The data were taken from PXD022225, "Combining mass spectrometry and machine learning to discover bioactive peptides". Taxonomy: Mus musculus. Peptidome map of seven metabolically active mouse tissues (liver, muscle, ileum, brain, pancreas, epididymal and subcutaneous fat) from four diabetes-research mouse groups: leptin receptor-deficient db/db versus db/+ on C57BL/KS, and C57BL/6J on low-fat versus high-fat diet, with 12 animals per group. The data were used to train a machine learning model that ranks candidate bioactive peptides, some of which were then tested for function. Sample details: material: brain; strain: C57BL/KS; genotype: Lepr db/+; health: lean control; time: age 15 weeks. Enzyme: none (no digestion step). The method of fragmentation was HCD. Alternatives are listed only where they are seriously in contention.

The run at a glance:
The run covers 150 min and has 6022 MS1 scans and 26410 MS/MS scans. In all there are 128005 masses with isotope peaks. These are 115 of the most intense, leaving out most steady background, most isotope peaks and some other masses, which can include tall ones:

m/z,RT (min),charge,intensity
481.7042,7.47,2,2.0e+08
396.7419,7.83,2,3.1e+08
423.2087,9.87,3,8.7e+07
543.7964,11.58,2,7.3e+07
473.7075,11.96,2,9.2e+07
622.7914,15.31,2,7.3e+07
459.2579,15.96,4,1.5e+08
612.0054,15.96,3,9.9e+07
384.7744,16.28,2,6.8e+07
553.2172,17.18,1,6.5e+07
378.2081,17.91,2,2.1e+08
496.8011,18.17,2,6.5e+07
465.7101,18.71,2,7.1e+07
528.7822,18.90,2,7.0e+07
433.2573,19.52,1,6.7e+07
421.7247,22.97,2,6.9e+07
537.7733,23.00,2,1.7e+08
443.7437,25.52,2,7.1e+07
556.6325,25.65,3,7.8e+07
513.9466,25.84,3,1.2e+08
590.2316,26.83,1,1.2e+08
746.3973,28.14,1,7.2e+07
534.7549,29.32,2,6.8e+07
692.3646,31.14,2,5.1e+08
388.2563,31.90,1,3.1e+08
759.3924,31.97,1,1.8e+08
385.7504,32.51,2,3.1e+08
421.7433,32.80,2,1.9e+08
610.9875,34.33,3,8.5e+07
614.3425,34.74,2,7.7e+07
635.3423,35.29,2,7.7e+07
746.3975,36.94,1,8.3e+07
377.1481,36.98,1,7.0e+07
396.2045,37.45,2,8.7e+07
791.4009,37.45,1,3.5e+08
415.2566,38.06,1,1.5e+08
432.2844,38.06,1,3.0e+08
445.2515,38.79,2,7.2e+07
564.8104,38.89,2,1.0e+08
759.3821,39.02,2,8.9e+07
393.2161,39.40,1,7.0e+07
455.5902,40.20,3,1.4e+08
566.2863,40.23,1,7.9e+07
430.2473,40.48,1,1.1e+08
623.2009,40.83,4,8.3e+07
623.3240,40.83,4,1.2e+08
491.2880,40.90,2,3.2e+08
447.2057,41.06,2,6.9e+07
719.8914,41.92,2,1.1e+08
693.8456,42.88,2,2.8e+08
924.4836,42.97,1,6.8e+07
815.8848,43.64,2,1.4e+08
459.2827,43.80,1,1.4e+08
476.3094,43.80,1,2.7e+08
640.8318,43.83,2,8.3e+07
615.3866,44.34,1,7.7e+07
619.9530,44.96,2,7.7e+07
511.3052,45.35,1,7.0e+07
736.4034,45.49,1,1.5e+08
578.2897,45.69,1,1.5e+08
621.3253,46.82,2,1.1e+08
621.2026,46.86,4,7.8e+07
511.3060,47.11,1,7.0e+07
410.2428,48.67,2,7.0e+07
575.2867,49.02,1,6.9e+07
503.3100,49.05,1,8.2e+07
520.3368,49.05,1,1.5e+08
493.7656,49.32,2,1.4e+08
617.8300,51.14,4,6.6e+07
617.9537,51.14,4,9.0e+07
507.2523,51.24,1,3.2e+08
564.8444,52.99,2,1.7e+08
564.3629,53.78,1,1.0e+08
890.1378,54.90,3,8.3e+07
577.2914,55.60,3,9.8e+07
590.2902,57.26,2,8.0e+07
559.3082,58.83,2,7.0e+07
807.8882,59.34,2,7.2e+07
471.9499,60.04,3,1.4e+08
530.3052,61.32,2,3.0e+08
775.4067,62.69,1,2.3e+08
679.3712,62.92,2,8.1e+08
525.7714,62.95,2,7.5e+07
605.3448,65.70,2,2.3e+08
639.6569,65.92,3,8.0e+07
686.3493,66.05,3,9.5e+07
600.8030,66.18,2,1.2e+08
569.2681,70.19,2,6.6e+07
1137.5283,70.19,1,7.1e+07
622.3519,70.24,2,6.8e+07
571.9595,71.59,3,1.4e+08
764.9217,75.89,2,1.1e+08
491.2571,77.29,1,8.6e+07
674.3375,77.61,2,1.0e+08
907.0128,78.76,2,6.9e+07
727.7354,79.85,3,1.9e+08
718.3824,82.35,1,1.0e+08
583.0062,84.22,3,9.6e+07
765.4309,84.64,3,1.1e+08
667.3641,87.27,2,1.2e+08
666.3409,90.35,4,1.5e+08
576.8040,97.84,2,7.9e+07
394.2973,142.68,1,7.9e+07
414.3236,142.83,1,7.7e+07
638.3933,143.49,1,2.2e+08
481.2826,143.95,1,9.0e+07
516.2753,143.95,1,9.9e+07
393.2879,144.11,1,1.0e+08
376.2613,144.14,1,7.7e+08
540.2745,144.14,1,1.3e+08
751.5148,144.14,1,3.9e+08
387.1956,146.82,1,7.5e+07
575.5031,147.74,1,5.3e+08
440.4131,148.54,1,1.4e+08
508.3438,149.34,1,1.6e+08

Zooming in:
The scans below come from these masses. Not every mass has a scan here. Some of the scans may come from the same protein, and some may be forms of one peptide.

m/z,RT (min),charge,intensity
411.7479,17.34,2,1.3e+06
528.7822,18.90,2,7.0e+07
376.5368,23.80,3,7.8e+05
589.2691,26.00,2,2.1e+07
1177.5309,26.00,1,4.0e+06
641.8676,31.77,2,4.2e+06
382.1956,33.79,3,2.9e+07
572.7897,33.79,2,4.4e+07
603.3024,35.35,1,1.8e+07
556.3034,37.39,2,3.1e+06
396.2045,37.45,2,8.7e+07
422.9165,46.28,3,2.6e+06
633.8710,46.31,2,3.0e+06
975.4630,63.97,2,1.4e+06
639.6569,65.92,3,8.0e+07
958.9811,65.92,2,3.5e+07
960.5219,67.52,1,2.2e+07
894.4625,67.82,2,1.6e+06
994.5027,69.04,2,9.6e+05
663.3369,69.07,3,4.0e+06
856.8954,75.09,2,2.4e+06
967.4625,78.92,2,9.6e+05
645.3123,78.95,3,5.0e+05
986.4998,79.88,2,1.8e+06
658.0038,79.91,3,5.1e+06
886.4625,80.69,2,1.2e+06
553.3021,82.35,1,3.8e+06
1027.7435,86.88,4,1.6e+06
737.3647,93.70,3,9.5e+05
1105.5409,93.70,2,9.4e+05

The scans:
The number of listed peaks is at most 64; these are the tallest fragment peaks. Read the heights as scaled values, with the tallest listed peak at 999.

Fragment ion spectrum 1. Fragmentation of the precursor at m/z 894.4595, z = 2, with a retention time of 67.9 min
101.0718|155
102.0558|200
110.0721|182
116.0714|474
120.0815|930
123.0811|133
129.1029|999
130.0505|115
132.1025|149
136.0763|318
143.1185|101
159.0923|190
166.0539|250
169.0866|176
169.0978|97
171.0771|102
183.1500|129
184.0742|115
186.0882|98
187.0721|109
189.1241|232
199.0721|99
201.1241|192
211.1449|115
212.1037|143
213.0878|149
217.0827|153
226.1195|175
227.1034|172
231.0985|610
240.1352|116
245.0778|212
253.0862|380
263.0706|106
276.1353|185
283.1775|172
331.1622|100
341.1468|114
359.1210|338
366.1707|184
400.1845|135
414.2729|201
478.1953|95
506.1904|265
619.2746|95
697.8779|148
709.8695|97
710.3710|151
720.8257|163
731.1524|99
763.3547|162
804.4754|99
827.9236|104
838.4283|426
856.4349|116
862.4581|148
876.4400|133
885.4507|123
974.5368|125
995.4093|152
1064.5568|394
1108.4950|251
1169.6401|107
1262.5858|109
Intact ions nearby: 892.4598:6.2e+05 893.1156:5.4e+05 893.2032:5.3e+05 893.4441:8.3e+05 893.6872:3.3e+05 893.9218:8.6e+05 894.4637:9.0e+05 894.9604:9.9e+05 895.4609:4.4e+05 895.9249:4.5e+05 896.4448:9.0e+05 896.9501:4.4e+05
Peak labels:
immonium E	102.0558
immonium H	110.0721
immonium F	120.0815
y1	166.0539
int GPG	212.1037
a2	217.0827
b2	245.0778
y2	253.0862
b3	359.1210
y3	366.1707
a4	478.1953
b4	506.1904
b5	619.2746
p-CH4SO++	862.4581
p-H2O++	885.4507
y11	1169.6401
Call: DENFILKHTGPGILSM(+15.99) (fair) or DENFILKHTGPGLLSM(+15.99) (speculative)
The sequence fits with Ile and with Leu.

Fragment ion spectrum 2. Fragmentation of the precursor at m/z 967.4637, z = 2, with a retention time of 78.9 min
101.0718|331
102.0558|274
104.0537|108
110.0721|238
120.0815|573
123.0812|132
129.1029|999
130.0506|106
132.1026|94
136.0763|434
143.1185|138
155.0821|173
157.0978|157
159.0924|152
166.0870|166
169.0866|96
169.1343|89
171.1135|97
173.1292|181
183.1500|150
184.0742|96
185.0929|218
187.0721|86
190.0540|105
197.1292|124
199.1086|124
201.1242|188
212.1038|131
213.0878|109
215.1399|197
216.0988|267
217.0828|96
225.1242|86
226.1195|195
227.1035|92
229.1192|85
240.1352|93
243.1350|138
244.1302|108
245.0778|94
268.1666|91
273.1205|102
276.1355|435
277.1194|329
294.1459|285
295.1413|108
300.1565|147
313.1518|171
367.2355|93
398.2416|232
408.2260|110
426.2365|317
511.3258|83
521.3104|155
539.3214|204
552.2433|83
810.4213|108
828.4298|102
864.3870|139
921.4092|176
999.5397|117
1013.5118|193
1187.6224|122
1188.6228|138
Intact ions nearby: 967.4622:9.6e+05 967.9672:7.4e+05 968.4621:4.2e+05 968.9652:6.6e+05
Peak labels:
immonium Q	101.0718
immonium M	104.0537
immonium F	120.0815
y1	166.0870
int GPG	212.1038
int AGP	226.1195
int PGI	268.1666
int TNG	273.1205
y2-H2O	276.1355
y2-NH3	277.1194
y2	294.1459
b4-H2O	295.1413
b4	313.1518
a5	398.2416
b5-H2O	408.2260
b5	426.2365
a6	511.3258
b6-H2O	521.3104
b6	539.3214
y5	552.2433
b9-H2O	810.4213
b9	828.4298
y8	864.3870
y9	921.4092
b11	1013.5118
Call: TGPGILSMANAGPNTNGSQF (good)

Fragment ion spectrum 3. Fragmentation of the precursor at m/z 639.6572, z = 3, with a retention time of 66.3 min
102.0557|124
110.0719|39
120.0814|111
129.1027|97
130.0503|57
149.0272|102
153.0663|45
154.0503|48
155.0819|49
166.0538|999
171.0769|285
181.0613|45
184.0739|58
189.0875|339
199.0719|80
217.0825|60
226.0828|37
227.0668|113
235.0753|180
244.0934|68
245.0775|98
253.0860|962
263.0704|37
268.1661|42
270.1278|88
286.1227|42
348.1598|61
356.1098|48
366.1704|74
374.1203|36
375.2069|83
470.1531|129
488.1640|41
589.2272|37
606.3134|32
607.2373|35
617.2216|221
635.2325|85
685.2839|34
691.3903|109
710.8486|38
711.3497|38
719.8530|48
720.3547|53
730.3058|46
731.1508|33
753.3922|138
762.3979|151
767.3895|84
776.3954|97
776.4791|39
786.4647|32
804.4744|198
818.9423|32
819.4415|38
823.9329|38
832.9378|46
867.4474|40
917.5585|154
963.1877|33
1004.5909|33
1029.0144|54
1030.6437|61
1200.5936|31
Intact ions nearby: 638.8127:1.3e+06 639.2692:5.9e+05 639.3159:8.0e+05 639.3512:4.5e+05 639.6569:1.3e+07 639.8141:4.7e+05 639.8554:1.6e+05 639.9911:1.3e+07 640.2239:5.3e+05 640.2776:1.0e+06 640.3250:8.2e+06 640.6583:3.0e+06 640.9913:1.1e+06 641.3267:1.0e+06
Peak labels:
a1	102.0557
immonium H	110.0719
immonium F	120.0814
int GP	155.0819
y1	166.0538
y2-CH4SO	189.0875
a2	217.0825
int EN-H2O	226.0828
b2-H2O	227.0668
y2-H2O	235.0753
int EN	244.0934
b2	245.0775
y2	253.0860
int PGI	268.1661
y3-H2O	348.1598
b3-H2O	356.1098
y3	366.1704
b3	374.1203
int NFI	375.2069
b4-H2O	470.1531
b4	488.1640
a5	607.2373
b5-H2O	617.2216
b5	635.2325
b13-H2O++	710.8486
b13-H2O++ isotope	711.3497
b13++	719.8530
b13++ isotope	720.3547
b6-H2O	730.3058
b14-H2O++	767.3895
b14++	776.3954
b15-H2O++	823.9329
b15++	832.9378
b16-H2O++	867.4474
Call: EDENFILKHTGPGILSM(+15.99) (firm)

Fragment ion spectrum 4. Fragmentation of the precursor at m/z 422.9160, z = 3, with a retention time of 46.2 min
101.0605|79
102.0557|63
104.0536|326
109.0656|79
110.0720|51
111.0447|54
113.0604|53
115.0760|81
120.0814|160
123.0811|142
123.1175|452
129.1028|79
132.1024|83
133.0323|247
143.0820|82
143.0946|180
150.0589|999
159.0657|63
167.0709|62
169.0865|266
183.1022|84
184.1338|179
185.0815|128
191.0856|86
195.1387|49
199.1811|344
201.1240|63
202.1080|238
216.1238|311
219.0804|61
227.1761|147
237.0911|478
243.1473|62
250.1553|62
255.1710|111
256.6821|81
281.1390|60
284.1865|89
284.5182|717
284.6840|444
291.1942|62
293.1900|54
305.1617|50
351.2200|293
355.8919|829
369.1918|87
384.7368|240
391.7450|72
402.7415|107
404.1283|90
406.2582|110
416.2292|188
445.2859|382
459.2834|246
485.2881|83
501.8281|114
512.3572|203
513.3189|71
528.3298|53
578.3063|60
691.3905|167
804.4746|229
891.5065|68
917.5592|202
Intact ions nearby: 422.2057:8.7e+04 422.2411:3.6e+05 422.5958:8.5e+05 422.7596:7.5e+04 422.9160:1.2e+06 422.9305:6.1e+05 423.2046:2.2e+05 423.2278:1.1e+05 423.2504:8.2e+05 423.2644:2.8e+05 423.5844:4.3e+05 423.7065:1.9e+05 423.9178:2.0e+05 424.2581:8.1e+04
Peak labels:
immonium M	104.0536
immonium H	110.0720
y1	150.0589
a2	199.1811
y2-H2O	219.0804
b2	227.1761
y2	237.0911
b8++	402.7415
b9++	459.2834
b8	804.4746
b9	917.5592
Call: ILKHTGPGILSM (fair) or ILKHTGPGLLSM (speculative)
The sequence fits with Ile and with Leu.

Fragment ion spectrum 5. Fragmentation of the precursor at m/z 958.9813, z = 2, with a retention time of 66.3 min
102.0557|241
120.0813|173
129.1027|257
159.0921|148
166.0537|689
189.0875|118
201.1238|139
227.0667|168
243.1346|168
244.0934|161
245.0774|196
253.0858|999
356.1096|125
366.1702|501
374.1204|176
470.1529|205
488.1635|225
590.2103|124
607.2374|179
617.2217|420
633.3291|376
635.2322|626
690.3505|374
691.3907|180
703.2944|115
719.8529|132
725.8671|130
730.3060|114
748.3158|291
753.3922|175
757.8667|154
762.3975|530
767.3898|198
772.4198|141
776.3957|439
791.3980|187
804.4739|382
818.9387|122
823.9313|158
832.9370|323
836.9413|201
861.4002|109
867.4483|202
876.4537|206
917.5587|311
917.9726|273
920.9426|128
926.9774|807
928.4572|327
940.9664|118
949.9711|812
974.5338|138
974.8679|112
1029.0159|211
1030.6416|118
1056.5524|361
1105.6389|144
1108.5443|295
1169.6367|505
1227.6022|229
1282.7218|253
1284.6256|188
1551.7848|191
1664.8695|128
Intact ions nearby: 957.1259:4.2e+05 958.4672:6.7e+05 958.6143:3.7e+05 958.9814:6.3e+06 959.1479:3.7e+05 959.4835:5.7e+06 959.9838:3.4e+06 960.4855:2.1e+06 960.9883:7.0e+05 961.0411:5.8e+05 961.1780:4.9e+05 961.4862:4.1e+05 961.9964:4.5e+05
The same neutral mass as scan 3, in a different charge state and at about the same time. Shared peaks include scan 3's b4, b5, b13++, b14++, b15++, y1, y2 and y3.
Peak labels:
a1	102.0557
immonium F	120.0813
y1	166.0537
y2-CH4SO	189.0875
int LS	201.1238
b2-H2O	227.0667
int EN	244.0934
b2	245.0774
y2	253.0858
b3-H2O	356.1096
y3	366.1702
b3	374.1204
b4-H2O	470.1529
b4	488.1635
a5	607.2374
b5-H2O	617.2217
y6	633.3291
b5	635.2322
y7	690.3505
b13++	719.8529
b6-H2O	730.3060
b6	748.3158
b14-H2O++	767.3898
y14++	772.4198
b14++	776.3957
y8	791.3980
b15-H2O++	823.9313
b15++	832.9370
y15++	836.9413
b7	861.4002
b16-H2O++	867.4483
b16++	876.4537
p-CH4SO++	926.9774
y9	928.4572
p-H2O++	949.9711
y10	1056.5524
y11-CH4SO	1105.6389
b9-H2O	1108.5443
y11	1169.6367
b10	1227.6022
y12	1282.7218
b11	1284.6256
b14	1551.7848
b15	1664.8695
Call: EDENFILKHTGPGILSM(+15.99) (firm)

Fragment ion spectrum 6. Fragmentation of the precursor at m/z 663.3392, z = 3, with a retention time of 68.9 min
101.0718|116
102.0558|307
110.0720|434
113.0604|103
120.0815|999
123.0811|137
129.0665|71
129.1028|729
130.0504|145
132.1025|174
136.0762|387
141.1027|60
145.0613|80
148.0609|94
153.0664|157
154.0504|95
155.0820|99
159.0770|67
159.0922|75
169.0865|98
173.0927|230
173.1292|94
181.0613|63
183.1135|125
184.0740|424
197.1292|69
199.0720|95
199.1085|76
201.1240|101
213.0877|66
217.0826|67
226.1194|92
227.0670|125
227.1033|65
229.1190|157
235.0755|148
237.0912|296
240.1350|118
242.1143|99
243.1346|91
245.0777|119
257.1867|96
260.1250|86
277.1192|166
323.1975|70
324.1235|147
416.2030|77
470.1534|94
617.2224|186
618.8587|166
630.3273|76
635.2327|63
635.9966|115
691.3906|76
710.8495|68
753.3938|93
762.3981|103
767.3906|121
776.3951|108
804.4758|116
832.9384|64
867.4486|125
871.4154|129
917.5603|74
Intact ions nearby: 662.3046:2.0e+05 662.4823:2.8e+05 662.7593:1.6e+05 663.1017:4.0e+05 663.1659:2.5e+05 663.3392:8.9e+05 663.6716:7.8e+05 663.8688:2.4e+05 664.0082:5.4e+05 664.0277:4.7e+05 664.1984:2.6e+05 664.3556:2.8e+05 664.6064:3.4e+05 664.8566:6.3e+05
Relative to scan 3, this peptide measures about 71.05 Da heavier. The peaks in common include scan 3's b2, b5, b14++ and b15++. Shifted by that mass: that scan's y2 to 324.1235 (y3 here).
Peak labels:
a1	102.0558
immonium H	110.0720
immonium F	120.0815
y2-CH4SO	173.0927
a2	217.0826
b2-H2O	227.0670
y2	237.0912
b2	245.0777
y3-CH4SO	260.1250
y3	324.1235
b4-H2O	470.1534
b5-H2O	617.2224
b5	635.2327
b13-H2O++	710.8495
b14-H2O++	767.3906
b14++	776.3951
b15++	832.9384
b16-H2O++	867.4486
Call: EDENFILKHTGPGILSM(+15.99)A (good)

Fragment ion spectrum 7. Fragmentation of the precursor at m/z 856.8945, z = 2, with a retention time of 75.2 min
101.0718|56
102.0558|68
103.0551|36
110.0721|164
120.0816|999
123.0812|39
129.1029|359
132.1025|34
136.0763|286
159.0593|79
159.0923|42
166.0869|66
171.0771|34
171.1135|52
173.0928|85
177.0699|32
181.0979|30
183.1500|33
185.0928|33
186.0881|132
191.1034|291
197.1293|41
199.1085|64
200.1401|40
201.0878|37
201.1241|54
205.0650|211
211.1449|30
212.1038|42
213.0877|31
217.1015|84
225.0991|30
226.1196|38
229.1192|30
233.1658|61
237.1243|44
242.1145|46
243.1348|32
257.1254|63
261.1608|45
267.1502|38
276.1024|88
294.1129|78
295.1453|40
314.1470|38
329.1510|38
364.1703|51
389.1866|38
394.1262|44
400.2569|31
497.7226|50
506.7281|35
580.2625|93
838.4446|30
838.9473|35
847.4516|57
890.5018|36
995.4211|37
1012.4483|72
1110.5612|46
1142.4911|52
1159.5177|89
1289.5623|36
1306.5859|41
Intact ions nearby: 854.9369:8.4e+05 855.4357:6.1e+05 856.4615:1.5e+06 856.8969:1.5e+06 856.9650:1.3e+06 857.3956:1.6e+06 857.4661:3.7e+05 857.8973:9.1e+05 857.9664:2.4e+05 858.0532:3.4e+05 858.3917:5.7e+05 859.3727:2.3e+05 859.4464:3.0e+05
Peak labels:
immonium Q	101.0718
immonium F	120.0816
y2-H2O	173.0928
int CT-CO	177.0699
b2	186.0881
y2	191.1034
int CT	205.0650
int PN	212.1038
int IC	217.1015
int AGP	226.1196
int FI-CO	233.1658
b3	257.1254
int FI	261.1608
int FF-CO	267.1502
y3-H2O	276.1024
y3	294.1129
int FF	295.1453
b4	314.1470
int FIC	364.1703
y4-H2O	389.1866
b11-NH3	995.4211
b11	1012.4483
b12-NH3	1142.4911
b12	1159.5177
b13-NH3	1289.5623
b13	1306.5859
Call: ANAGPNTNGSQFFICTA (firm)

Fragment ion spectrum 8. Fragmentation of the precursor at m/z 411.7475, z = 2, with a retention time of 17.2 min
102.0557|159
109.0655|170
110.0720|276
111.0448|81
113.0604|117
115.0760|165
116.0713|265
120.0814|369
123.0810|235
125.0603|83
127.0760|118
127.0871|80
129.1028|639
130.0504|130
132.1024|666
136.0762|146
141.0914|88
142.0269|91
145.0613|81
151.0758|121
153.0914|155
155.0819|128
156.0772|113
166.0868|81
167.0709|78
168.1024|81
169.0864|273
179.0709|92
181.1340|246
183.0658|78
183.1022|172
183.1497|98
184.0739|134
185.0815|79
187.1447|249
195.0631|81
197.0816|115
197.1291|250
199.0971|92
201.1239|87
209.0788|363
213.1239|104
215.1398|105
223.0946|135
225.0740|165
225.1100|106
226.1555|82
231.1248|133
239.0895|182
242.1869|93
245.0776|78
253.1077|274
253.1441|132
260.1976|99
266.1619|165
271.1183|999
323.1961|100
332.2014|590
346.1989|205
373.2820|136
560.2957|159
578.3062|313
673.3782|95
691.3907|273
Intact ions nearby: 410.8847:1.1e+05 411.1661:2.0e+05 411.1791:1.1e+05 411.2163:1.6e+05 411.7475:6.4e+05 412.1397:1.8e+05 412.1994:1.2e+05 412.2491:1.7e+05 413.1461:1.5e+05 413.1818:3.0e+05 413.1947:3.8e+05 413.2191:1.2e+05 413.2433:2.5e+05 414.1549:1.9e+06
Peak labels:
immonium H	110.0720
y1	132.1024
b2	266.1619
b7++	346.1989
b6-H2O	560.2957
b6	578.3062
b7-H2O	673.3782
b7	691.3907
Call: KHTGPGIL (fair) or KHTGPGLL (speculative)
The sequence fits with Ile and with Leu.

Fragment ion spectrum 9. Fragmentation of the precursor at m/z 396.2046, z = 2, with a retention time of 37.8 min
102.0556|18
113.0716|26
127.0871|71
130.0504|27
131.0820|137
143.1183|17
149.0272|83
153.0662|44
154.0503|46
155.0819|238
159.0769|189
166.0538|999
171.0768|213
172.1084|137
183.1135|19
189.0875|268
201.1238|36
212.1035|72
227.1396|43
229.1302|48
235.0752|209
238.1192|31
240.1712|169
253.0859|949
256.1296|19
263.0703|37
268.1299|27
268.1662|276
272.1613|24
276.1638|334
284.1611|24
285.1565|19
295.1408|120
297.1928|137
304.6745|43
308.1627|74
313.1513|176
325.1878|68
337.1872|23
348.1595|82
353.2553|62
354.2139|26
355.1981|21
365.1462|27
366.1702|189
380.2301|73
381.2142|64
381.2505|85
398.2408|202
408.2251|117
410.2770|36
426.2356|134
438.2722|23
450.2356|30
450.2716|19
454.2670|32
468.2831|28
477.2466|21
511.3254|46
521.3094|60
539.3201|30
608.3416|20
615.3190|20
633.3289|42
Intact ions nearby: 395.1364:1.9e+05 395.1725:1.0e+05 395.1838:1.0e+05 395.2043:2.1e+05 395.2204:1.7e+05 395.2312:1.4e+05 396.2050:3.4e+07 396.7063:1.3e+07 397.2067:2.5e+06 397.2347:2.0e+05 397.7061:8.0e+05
Against scan 5, the neutral mass is about 1125.55 Da lighter. Recurring here: that scan's y1, y2, y3 and y6. Moved by the same mass: scan 5's b11 to 159.0769 (b2 here), b14 to 426.2356 (b5 here), b15 to 539.3201 (b6 here).
Peak labels:
y1-CH4SO	102.0556
int GP-CO	127.0871
a2	131.0820
int GP	155.0819
b2	159.0769
y1	166.0538
int LS-H2O	183.1135
y2-CH4SO	189.0875
int LS	201.1238
int GPG	212.1035
y2-H2O	235.0752
b3-H2O	238.1192
y2	253.0859
b3	256.1296
int PGI	268.1662
a4	285.1565
b4-H2O	295.1408
b4	313.1513
int GPGI	325.1878
y3-H2O	348.1595
y3	366.1702
int PGIL	381.2505
a5	398.2408
b5-H2O	408.2251
b5	426.2356
int PGILS	468.2831
a6	511.3254
b6-H2O	521.3094
b6	539.3201
b7-H2O	608.3416
y6-H2O	615.3190
y6	633.3289
Call: TGPGILSM(+15.99) (fair) or TGPGLLSM(+15.99) (speculative)
The sequence fits with Ile and with Leu.

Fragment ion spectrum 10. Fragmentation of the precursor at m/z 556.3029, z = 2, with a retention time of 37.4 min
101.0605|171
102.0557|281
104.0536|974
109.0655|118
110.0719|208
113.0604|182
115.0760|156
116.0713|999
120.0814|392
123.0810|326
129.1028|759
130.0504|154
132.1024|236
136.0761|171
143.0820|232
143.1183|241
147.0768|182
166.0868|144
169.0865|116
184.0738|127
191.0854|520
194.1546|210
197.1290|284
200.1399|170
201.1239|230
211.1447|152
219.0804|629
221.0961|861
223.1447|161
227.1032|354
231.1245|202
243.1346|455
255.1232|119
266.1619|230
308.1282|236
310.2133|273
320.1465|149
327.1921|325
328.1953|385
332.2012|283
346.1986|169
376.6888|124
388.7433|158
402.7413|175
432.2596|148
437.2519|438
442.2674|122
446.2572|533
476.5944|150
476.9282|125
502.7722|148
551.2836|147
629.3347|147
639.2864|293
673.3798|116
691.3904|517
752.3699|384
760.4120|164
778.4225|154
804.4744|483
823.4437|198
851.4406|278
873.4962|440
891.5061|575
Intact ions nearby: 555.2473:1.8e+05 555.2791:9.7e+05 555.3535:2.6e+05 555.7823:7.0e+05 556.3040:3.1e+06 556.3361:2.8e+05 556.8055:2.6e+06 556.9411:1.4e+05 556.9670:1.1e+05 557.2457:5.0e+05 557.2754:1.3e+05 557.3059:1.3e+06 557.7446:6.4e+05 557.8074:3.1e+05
Peak labels:
immonium M	104.0536
immonium H	110.0719
y2	221.0961
b2	266.1619
y3	308.1282
b7++	346.1986
b8++	402.7413
b9-H2O++	437.2519
b9++	446.2572
b10-H2O++	502.7722
b7-H2O	673.3798
b7	691.3904
b8	804.4744
b9-H2O	873.4962
b9	891.5061
Call: KHTGPGILSMA (fair) or KHTGPGLLSMA (speculative)
The sequence fits with Ile and with Leu.

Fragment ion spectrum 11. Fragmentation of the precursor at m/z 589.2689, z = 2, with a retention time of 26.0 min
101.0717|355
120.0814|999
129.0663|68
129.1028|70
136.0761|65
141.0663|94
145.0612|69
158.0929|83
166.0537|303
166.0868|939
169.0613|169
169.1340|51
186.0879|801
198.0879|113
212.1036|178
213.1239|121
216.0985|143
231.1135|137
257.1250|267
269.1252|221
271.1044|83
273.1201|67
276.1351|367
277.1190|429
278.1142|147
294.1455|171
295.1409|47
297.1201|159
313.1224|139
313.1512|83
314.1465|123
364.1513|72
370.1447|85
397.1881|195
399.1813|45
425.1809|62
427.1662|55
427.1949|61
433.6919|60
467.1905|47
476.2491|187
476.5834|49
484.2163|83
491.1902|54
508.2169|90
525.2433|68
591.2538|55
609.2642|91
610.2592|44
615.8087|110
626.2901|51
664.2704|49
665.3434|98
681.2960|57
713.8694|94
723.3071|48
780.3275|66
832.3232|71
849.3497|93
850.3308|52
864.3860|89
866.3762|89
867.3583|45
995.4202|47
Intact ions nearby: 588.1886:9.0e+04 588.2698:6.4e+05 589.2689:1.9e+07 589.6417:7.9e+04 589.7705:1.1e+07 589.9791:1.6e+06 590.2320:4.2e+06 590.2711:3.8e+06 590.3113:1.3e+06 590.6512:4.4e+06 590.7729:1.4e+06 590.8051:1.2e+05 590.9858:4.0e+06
Against scan 7, this peptide measures about 535.25 Da lighter. The peaks in common include that scan's b2, b3 and b4.
Peak labels:
immonium Q	101.0717
immonium F	120.0814
int AG	129.0663
int GS	145.0612
a2	158.0929
y1	166.0868
b2-NH3	169.0613
b2	186.0879
int NT-H2O	198.0879
int PN	212.1036
int NT	216.0985
b3	257.1250
int GPN	269.1252
int TNG	273.1201
y2-H2O	276.1351
y2-NH3	277.1190
y2	294.1455
int PNT-H2O	295.1409
b4-NH3	297.1201
int PNT	313.1512
b4	314.1465
y3-NH3	364.1513
int PNTN	427.1949
int PNTNG	484.2163
b6-NH3	508.2169
b6	525.2433
b7-NH3	609.2642
b7	626.2901
b8-NH3	723.3071
b9-NH3	780.3275
y8	864.3860
b10-H2O	866.3762
b10-NH3	867.3583
b11-NH3	995.4202
Call: ANAGPNTNGSQF (firm)

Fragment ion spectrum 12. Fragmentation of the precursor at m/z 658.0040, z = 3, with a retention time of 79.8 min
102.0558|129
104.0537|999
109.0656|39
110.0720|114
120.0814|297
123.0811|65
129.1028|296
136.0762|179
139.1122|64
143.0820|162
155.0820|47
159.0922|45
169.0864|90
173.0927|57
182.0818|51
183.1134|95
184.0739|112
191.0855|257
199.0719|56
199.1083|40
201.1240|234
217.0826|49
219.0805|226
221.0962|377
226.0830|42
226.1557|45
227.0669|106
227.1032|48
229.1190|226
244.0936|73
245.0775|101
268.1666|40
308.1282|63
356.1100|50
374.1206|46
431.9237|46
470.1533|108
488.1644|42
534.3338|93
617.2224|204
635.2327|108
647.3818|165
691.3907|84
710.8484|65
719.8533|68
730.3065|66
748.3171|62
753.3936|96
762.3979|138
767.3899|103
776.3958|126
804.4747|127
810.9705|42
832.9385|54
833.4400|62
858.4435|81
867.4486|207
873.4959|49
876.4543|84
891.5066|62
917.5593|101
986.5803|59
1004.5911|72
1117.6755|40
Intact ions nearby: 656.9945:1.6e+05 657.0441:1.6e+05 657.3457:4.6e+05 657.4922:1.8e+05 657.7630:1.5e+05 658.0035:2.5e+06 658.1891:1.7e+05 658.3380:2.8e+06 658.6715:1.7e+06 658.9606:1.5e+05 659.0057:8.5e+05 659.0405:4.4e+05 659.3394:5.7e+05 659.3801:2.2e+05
Relative to scan 6, the neutral mass is about 16.01 Da lighter. Shared peaks include scan 6's b2, b5, b14++ and b15++.
Peak labels:
a1	102.0558
immonium M	104.0537
immonium H	110.0720
immonium F	120.0814
int GP	155.0820
int LS-H2O	183.1134
int SM-CO	191.0855
int LS	201.1240
a2	217.0826
int SM	219.0805
y2	221.0962
int EN-H2O	226.0830
b2-H2O	227.0669
int EN	244.0936
b2	245.0775
int PGI	268.1666
y3	308.1282
b3-H2O	356.1100
b3	374.1206
b4-H2O	470.1533
b4	488.1644
b5-H2O	617.2224
b5	635.2327
b13-H2O++	710.8484
b13++	719.8533
b6-H2O	730.3065
b6	748.3171
b14-H2O++	767.3899
b14++	776.3958
b15++	832.9385
b15++ isotope	833.4400
b16-H2O++	867.4486
b16++	876.4543
Call: EDENFILKHTGPGILSMA (firm)

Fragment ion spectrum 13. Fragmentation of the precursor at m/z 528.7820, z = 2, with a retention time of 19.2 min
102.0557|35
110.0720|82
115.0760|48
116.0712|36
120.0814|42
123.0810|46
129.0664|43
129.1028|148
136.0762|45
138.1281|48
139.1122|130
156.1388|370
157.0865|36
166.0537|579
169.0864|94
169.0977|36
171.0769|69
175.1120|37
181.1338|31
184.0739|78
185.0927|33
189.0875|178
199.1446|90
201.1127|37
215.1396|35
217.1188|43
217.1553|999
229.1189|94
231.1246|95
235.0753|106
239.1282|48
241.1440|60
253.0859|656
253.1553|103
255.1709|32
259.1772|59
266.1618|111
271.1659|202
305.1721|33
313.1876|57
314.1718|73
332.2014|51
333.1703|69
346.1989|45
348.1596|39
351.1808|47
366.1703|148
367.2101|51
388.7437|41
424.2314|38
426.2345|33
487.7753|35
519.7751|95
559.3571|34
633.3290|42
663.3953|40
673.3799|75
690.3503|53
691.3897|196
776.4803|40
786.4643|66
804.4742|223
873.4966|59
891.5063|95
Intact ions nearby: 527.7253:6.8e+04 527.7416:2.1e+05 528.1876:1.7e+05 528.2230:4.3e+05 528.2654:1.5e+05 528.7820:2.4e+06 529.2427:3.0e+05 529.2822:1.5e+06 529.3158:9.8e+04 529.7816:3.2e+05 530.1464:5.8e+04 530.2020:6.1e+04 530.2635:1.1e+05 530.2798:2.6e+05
Against scan 5, this peptide measures about 860.40 Da lighter. The peaks in common include scan 5's y1, y2, y3, y6 and y7. Shifted by that mass, divided by the ion's charge: that scan's b10 to 367.2101 (b3 here), b11 to 424.2314 (b4 here), b14 to 691.3897 (b7 here), b14++ to 346.1989 (b7++ here), b15 to 804.4742 (b8 here).
Peak labels:
y1-CH4SO	102.0557
immonium H	110.0720
y1	166.0537
y2-CH4SO	189.0875
y2-H2O	235.0753
y2	253.0859
b2	266.1618
b7++	346.1989
y3-H2O	348.1596
y3	366.1703
b3	367.2101
b4	424.2314
p-H2O++	519.7751
y6	633.3290
a7	663.3953
b7-H2O	673.3799
y7	690.3503
b7	691.3897
a8	776.4803
b8-H2O	786.4643
b8	804.4742
b9-H2O	873.4966
b9	891.5063
Call: KHTGPGILSM(+15.99) (fair) or KHTGPGLLSM(+15.99) (speculative)
The sequence fits with Ile and with Leu.

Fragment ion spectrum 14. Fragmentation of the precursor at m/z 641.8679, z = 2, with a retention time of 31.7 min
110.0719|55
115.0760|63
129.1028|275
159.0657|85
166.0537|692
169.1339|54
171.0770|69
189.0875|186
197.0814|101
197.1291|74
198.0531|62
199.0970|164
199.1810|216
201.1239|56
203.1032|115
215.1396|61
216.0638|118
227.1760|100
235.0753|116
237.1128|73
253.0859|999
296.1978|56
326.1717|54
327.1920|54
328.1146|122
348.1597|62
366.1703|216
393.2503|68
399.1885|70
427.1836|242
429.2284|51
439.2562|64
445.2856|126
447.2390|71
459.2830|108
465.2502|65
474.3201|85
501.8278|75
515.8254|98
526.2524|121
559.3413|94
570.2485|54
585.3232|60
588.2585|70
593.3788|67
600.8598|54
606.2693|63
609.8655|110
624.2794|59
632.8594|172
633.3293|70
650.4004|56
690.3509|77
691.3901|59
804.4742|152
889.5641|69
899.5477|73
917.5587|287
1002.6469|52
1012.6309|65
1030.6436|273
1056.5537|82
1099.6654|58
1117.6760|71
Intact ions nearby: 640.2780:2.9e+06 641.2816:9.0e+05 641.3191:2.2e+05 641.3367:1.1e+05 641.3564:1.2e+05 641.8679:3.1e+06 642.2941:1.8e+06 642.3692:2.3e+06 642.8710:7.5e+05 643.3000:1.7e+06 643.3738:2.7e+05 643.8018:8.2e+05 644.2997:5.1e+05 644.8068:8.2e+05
Compared with scan 5, this peptide measures about 634.23 Da lighter. Recurring here: scan 5's y1, y2, y3, y6, y7 and y10. Shifted by that mass, divided by the ion's charge: that scan's b7 to 227.1760 (b2 here), b10 to 593.3788 (b5 here), b11 to 650.4004 (b6 here), b14 to 917.5587 (b9 here), b14++ to 459.2830 (b9++ here).
Peak labels:
immonium H	110.0719
y1	166.0537
y2-CH4SO	189.0875
a2	199.1810
int LS	201.1239
b2	227.1760
y2-H2O	235.0753
y2	253.0859
y3-H2O	348.1597
y3	366.1703
b9++	459.2830
b4-H2O	474.3201
b10++	515.8254
b11++	559.3413
y11++	585.3232
b5	593.3788
p-CH4SO++	609.8655
p-H2O++	632.8594
y6	633.3293
b6	650.4004
y7	690.3509
b8	804.4742
a9	889.5641
b9-H2O	899.5477
b9	917.5587
a10	1002.6469
b10-H2O	1012.6309
b10	1030.6436
y10	1056.5537
b11-H2O	1099.6654
b11	1117.6760
Call: ILKHTGPGILSM(+15.99) (fair) or ILKHTGPGLLSM(+15.99) (speculative)
The sequence fits with Ile and with Leu.

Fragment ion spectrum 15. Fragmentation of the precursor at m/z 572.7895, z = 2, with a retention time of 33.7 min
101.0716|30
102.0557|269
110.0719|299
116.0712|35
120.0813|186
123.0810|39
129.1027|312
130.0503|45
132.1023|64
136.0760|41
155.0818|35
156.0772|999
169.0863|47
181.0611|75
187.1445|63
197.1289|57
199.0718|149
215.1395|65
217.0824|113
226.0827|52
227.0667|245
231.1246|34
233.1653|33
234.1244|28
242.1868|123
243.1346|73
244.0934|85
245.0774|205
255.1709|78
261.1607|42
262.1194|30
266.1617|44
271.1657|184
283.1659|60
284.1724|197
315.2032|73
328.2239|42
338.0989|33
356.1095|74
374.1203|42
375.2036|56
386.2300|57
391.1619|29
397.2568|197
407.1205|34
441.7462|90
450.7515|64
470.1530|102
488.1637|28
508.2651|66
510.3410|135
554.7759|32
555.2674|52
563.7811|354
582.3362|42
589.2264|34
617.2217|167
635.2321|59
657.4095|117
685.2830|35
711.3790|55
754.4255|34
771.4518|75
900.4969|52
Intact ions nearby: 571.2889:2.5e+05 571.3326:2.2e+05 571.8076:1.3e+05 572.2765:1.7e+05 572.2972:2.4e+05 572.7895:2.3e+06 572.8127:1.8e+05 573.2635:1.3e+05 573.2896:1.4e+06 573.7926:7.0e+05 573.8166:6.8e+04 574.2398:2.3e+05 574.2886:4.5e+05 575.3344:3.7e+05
Against scan 12, the neutral mass is about 827.43 Da lighter. Shared peaks include that scan's b2, b3, b4 and b5.
Peak labels:
a1	102.0557
immonium H	110.0719
immonium F	120.0813
y1	156.0772
a2	217.0824
int EN-H2O	226.0827
b2-H2O	227.0667
int FI-CO	233.1653
int NF-CO	234.1244
int LK	242.1868
int EN	244.0934
b2	245.0774
int FI	261.1607
int NF	262.1194
y2-H2O	266.1617
y2	284.1724
b3-H2O	356.1095
b3	374.1203
int NFI	375.2036
y6++	386.2300
int ENF	391.1619
y3	397.2568
y7-H2O++	441.7462
y7++	450.7515
b4-H2O	470.1530
b4	488.1637
y8++	508.2651
y4	510.3410
p-H2O++	563.7811
b5-H2O	617.2217
b5	635.2321
y5	657.4095
y6-NH3	754.4255
y6	771.4518
y7	900.4969
Call: EDENFILKH (firm)

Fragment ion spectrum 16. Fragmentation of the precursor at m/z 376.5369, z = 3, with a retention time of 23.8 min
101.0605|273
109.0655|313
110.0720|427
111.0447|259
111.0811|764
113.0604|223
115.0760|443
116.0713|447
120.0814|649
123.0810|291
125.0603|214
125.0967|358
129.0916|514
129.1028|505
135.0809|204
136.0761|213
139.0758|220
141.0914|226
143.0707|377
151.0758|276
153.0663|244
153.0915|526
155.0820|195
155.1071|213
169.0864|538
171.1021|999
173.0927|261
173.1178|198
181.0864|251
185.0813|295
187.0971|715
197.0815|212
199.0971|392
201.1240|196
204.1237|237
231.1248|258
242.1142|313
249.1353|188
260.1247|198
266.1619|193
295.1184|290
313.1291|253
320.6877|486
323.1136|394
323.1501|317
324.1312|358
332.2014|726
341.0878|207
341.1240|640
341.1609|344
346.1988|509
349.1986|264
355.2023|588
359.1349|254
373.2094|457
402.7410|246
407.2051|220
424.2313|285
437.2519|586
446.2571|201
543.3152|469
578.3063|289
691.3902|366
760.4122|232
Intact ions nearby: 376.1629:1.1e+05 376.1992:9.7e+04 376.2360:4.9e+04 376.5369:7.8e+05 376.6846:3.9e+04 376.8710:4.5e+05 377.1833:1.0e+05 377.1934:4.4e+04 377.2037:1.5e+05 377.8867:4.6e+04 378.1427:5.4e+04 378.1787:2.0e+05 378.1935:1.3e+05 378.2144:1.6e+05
Peak labels:
immonium H	110.0720
y2-CH4SO	173.0927
b2-NH3	249.1353
y3-CH4SO	260.1247
b2	266.1619
b7++	346.1988
b3-H2O	349.1986
p-CH4SO+++	355.2023
y4-CH4SO	373.2094
b8++	402.7410
b4-NH3	407.2051
b4	424.2313
b9-H2O++	437.2519
b9++	446.2571
y6-CH4SO	543.3152
b6	578.3063
b7	691.3902
Call: KHTGPGILSM(+15.99)A (fair) or KHTGPGLLSM(+15.99)A (speculative)
The sequence fits with Ile and with Leu.

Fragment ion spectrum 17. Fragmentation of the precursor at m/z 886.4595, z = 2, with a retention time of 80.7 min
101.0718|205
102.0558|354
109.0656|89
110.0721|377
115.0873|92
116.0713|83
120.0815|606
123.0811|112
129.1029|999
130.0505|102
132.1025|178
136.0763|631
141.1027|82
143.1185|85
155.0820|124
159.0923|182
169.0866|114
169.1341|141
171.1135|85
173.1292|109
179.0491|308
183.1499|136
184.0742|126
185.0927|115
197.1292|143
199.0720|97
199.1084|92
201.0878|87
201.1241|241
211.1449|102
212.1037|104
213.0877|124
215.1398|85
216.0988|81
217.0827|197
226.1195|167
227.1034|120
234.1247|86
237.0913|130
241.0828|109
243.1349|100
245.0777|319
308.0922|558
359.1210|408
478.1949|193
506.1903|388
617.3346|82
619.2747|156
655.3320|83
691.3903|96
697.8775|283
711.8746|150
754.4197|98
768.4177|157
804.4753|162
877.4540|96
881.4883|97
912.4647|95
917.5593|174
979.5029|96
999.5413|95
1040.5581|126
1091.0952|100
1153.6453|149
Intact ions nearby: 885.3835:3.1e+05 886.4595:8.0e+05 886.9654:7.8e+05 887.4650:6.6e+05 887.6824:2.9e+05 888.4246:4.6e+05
Peak labels:
immonium E	102.0558
immonium H	110.0721
immonium F	120.0815
int GPG	212.1037
a2	217.0827
y2	237.0913
b2	245.0777
b3	359.1210
a4	478.1949
b4	506.1903
y6	617.3346
b5	619.2747
b12++	655.3320
b13++	711.8746
b14++	768.4177
p-H2O++	877.4540
y9	912.4647
b8-H2O	979.5029
y10	1040.5581
y11	1153.6453
Call: DENFILKHTGPGILSM (fair) or DENFILKHTGPGLLSM (speculative)
The sequence fits with Ile and with Leu.

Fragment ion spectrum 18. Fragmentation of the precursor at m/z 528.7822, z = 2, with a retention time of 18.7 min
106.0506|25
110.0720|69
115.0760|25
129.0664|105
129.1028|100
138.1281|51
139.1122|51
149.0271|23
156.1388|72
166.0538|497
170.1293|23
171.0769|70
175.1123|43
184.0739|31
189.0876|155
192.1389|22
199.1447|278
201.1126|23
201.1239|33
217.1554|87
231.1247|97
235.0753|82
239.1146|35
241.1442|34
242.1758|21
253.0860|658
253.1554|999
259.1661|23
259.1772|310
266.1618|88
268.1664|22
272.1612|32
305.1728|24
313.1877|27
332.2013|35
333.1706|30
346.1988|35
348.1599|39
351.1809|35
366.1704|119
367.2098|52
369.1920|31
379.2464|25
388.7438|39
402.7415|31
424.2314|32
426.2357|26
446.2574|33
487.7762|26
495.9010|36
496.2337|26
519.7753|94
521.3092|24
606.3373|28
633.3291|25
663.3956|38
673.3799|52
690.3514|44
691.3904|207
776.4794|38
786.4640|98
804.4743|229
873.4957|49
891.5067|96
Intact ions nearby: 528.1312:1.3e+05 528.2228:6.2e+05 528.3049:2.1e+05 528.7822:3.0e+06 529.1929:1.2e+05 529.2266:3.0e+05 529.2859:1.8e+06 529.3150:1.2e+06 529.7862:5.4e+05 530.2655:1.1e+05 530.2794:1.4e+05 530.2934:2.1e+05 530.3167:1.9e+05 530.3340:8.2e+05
Relative to scan 5, the neutral mass is about 860.40 Da lighter. The peaks in common include that scan's y1, y2, y3, y6 and y7. Moved by the same mass, divided by the ion's charge: that scan's b10 to 367.2098 (b3 here), b11 to 424.2314 (b4 here), b14 to 691.3904 (b7 here), b14++ to 346.1988 (b7++ here), b15 to 804.4743 (b8 here).
Peak labels:
immonium H	110.0720
y1	166.0538
y2-CH4SO	189.0876
int LS	201.1239
y2-H2O	235.0753
int HT	239.1146
y2	253.0860
b2	266.1618
int PGI	268.1664
b7++	346.1988
y3-H2O	348.1599
y3	366.1704
b3	367.2098
b8++	402.7415
b4	424.2314
b9++	446.2574
p-H2O++	519.7753
y6	633.3291
a7	663.3956
b7-H2O	673.3799
y7	690.3514
b7	691.3904
a8	776.4794
b8-H2O	786.4640
b8	804.4743
b9-H2O	873.4957
b9	891.5067
Call: KHTGPGILSM(+15.99) (fair) or KHTGPGLLSM(+15.99) (speculative)
The sequence fits with Ile and with Leu.

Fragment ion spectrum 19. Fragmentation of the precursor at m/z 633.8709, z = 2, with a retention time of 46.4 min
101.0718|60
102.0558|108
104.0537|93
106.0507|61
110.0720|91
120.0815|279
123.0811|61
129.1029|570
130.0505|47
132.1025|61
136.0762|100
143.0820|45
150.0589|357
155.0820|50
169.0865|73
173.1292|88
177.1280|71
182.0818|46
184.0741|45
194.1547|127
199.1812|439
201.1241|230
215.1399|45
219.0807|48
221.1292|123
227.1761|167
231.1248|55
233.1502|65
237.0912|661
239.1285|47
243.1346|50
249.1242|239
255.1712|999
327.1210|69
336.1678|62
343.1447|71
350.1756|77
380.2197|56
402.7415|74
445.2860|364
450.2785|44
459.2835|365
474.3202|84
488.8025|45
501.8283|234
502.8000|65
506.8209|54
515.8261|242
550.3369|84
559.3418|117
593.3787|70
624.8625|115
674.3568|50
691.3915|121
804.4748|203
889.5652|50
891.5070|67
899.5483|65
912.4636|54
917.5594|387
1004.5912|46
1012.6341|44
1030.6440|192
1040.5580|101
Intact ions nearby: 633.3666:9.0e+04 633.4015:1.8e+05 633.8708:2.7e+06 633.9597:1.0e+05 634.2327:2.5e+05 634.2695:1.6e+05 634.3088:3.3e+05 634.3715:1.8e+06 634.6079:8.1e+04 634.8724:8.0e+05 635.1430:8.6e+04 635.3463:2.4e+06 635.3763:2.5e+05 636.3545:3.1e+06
Peak labels:
immonium M	104.0537
immonium H	110.0720
y1	150.0589
int GP	155.0820
int LS-CO	173.1292
a2	199.1812
int LS	201.1241
y2-H2O	219.0807
b2	227.1761
y2	237.0912
y3	350.1756
b8++	402.7415
b9-H2O++	450.2785
b9++	459.2835
b4-H2O	474.3202
b10-H2O++	506.8209
b10++	515.8261
b11-H2O++	550.3369
b11++	559.3418
b5	593.3787
p-H2O++	624.8625
y7	674.3568
b8	804.4748
a9	889.5652
b9-H2O	899.5483
y9	912.4636
b9	917.5594
b10-H2O	1012.6341
b10	1030.6440
y10	1040.5580
Call: ILKHTGPGILSM (fair) or ILKHTGPGLLSM (speculative)
The sequence fits with Ile and with Leu.

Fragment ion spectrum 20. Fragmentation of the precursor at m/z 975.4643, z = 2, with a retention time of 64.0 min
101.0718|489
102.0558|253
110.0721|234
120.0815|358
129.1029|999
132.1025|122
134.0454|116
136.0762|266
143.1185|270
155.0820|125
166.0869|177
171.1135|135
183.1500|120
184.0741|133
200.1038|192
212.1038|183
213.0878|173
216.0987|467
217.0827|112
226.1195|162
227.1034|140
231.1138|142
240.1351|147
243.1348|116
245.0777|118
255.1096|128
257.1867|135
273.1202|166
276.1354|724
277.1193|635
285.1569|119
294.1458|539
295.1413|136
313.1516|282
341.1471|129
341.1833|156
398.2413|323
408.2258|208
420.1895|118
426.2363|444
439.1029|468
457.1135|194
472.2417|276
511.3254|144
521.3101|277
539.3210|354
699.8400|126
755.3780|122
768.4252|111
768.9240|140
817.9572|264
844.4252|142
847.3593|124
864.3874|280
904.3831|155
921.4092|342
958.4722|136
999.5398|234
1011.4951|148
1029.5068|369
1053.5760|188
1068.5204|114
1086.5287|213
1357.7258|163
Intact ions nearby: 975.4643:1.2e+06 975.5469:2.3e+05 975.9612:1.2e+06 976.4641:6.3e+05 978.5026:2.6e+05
Compared with scan 2, this peptide measures about 16.00 Da heavier. Recurring here: that scan's b4, b5, b6, y1, y2, y8 and y9. Moved by the same mass: that scan's b9 to 844.4252, b11 to 1029.5068.
Peak labels:
immonium Q	101.0718
immonium F	120.0815
y1	166.0869
int GPG	212.1038
int AGP	226.1195
int TNG-H2O	255.1096
int TNG	273.1202
y2-H2O	276.1354
y2-NH3	277.1193
a4	285.1569
y2	294.1458
b4-H2O	295.1413
b4	313.1516
a5	398.2413
b5-H2O	408.2258
y4-H2O	420.1895
b5	426.2363
a6	511.3254
b6-H2O	521.3101
b6	539.3210
b8-H2O	755.3780
b9	844.4252
y8-NH3	847.3593
y8	864.3874
y9-NH3	904.3831
y9	921.4092
b10	958.4722
b11-H2O	1011.4951
b11	1029.5068
b12-H2O	1068.5204
b12	1086.5287
Call: TGPGILSM(+15.99)ANAGPNTNGSQF (good)

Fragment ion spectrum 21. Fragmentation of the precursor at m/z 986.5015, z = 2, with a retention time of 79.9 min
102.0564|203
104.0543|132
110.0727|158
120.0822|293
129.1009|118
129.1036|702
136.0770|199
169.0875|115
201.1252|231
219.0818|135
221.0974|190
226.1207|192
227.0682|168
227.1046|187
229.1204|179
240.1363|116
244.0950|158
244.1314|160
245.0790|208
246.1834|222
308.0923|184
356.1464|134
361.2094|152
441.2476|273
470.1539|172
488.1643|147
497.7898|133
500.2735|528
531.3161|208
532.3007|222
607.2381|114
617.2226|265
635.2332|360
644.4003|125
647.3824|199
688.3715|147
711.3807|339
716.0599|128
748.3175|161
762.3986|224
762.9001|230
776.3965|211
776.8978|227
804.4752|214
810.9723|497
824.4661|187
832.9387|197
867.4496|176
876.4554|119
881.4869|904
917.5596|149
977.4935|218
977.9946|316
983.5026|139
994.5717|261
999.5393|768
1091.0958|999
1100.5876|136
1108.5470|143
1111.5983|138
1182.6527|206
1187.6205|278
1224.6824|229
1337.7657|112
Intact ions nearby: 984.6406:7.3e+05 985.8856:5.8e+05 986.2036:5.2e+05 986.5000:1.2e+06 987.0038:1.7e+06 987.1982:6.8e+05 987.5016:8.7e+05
Same neutral mass as scan 12, at another charge and at about the same time. Shared peaks include scan 12's b2, b4, b5, b6, b14++, b15++, b16++ and y2.
Peak labels:
a1	102.0564
immonium M	104.0543
immonium H	110.0727
immonium F	120.0822
y2	221.0974
b2-H2O	227.0682
b2	245.0790
b4-H2O	470.1539
b4	488.1643
a5	607.2381
b5-H2O	617.2226
b5	635.2332
y7	688.3715
b6	748.3175
b14++	776.3965
b14++ isotope	776.8978
b15++	832.9387
b16-H2O++	867.4496
b16++	876.4554
p-H2O++	977.4935
p-NH3++	977.9946
y10	983.5026
b9-H2O	1108.5470
y11	1111.5983
y12	1224.6824
y13	1337.7657
Call: EDENFILKHTGPGILSMA (firm)

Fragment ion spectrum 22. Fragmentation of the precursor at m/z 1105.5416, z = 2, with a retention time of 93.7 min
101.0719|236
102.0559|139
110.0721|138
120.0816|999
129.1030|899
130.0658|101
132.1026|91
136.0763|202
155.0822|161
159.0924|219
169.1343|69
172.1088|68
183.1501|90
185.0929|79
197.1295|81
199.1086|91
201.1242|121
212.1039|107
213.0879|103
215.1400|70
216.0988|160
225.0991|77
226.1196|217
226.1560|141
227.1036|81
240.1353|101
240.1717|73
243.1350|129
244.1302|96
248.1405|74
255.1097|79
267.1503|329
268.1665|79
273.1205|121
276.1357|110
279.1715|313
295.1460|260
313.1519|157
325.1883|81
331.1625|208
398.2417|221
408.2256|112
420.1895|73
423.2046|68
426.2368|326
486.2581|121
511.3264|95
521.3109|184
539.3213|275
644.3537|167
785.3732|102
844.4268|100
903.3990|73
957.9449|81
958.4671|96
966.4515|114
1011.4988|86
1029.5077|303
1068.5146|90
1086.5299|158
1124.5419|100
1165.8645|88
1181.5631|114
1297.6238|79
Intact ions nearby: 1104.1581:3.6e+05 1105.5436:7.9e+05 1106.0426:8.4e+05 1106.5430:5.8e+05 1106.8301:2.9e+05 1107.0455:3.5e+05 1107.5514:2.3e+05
Against scan 20, the neutral mass is about 260.15 Da heavier. The peaks in common include scan 20's b4, b5, b6, b9, b10, b11 and b12. Shifted by that mass: scan 20's y8 to 1124.5419 (y10 here), y9 to 1181.5631 (y11 here).
Peak labels:
immonium Q	101.0719
immonium F	120.0816
y1	132.1026
int GPG	212.1039
int AGP	226.1196
int TNG-H2O	255.1097
int PGI	268.1665
int TNG	273.1205
y2	279.1715
b4	313.1519
int GPGI	325.1883
a5	398.2417
b5-H2O	408.2256
int GSQF	420.1895
int QFF	423.2046
b5	426.2368
a6	511.3264
b6-H2O	521.3109
b6	539.3213
b9	844.4268
b10	958.4671
b11-H2O	1011.4988
b11	1029.5077
b12-H2O	1068.5146
b12	1086.5299
y10	1124.5419
y11	1181.5631
b14	1297.6238
Call: TGPGILSM(+15.99)ANAGPNTNGSQFFI (good)

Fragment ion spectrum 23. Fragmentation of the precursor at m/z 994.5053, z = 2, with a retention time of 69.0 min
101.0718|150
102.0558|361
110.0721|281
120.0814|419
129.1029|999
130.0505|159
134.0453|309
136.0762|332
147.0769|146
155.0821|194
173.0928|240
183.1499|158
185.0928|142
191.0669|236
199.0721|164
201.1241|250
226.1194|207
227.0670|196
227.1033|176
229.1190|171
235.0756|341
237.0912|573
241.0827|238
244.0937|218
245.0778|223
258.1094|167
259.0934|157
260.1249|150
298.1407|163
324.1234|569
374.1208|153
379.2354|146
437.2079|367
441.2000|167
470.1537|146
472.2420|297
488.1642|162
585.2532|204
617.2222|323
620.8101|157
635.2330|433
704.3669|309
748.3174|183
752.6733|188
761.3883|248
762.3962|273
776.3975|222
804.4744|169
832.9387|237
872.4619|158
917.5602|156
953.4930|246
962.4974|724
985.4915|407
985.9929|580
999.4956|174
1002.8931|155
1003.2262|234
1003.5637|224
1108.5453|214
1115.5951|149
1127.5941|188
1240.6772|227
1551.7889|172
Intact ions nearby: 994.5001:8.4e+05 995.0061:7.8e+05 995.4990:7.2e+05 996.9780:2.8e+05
Same neutral mass as scan 6, at another charge and at about the same time. The peaks in common include scan 6's b2, b5, b14++, b15++, y2 and y3.
Peak labels:
a1	102.0558
immonium H	110.0721
immonium F	120.0814
int GP	155.0821
y2-CH4SO	173.0928
int LS	201.1241
b2-H2O	227.0670
int SM(+15.99)	235.0756
y2	237.0912
int EN	244.0937
b2	245.0778
y3-CH4SO	260.1249
y3	324.1234
b3	374.1208
y4	437.2079
b4-H2O	470.1537
b4	488.1642
b5-H2O	617.2222
b5	635.2330
y7	704.3669
b6	748.3174
y8	761.3883
b14++	776.3975
b15++	832.9387
y16++	872.4619
p-CH4SO++	962.4974
p-H2O++	985.4915
p-NH3++	985.9929
y10	999.4956
b9-H2O	1108.5453
y11	1127.5941
y12	1240.6772
b14	1551.7889
Call: EDENFILKHTGPGILSM(+15.99)A (firm)

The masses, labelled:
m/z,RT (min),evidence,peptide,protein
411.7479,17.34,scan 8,KHTGPGIL (I or L uncertain),Ppia (or a close relative)
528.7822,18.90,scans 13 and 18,KHTGPGILSM(+15.99) (I or L uncertain),Ppia (or a close relative)
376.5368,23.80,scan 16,KHTGPGILSM(+15.99)A (I or L uncertain),Ppia (or a close relative)
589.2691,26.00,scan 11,ANAGPNTNGSQF,Ppia (or a close relative)
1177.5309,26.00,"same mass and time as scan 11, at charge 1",ANAGPNTNGSQF,Ppia (or a close relative)
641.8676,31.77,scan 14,ILKHTGPGILSM(+15.99) (I or L uncertain),Ppia (or a close relative)
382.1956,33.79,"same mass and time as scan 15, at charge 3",EDENFILKH,Ppia
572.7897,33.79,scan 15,EDENFILKH,Ppia
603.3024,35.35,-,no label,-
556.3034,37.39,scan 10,KHTGPGILSMA (I or L uncertain),Ppia (or a close relative)
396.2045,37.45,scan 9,TGPGILSM(+15.99) (I or L uncertain),Ppia (or a close relative)
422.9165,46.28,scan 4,ILKHTGPGILSM (I or L uncertain),Ppia (or a close relative)
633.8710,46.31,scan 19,ILKHTGPGILSM (I or L uncertain),Ppia (or a close relative)
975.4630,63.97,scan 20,TGPGILSM(+15.99)ANAGPNTNGSQF,Ppia
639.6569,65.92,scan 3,EDENFILKHTGPGILSM(+15.99),Ppia
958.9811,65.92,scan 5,EDENFILKHTGPGILSM(+15.99),Ppia
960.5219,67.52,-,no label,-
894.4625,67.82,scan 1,DENFILKHTGPGILSM(+15.99) (I or L uncertain),Ppia (or a close relative)
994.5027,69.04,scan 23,EDENFILKHTGPGILSM(+15.99)A,Ppia
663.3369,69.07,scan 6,EDENFILKHTGPGILSM(+15.99)A,Ppia
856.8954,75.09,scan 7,ANAGPNTNGSQFFICTA,Ppia
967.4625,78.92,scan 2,TGPGILSMANAGPNTNGSQF,Ppia
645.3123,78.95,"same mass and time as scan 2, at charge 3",TGPGILSMANAGPNTNGSQF,Ppia
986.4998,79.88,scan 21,EDENFILKHTGPGILSMA,Ppia
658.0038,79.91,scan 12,EDENFILKHTGPGILSMA,Ppia
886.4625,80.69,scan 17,DENFILKHTGPGILSM (I or L uncertain),Ppia (or a close relative)
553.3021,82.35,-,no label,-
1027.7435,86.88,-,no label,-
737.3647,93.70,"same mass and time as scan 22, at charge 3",TGPGILSM(+15.99)ANAGPNTNGSQFFI,Ppia
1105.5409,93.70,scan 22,TGPGILSM(+15.99)ANAGPNTNGSQFFI,Ppia

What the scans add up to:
- Scans 1, 2, 3, 4, 5, 6, 7, 8, 9, 10, 11, 12, 13, 14, 15, 16, 17, 18, 19, 20, 21, 22 and 23: 13 peptides of Peptidyl-prolyl cis-trans isomerase A (Ppia, P17742). These scans cover residues 84-117 of its 164 residues. 7 of the peptides could also come from a close relative.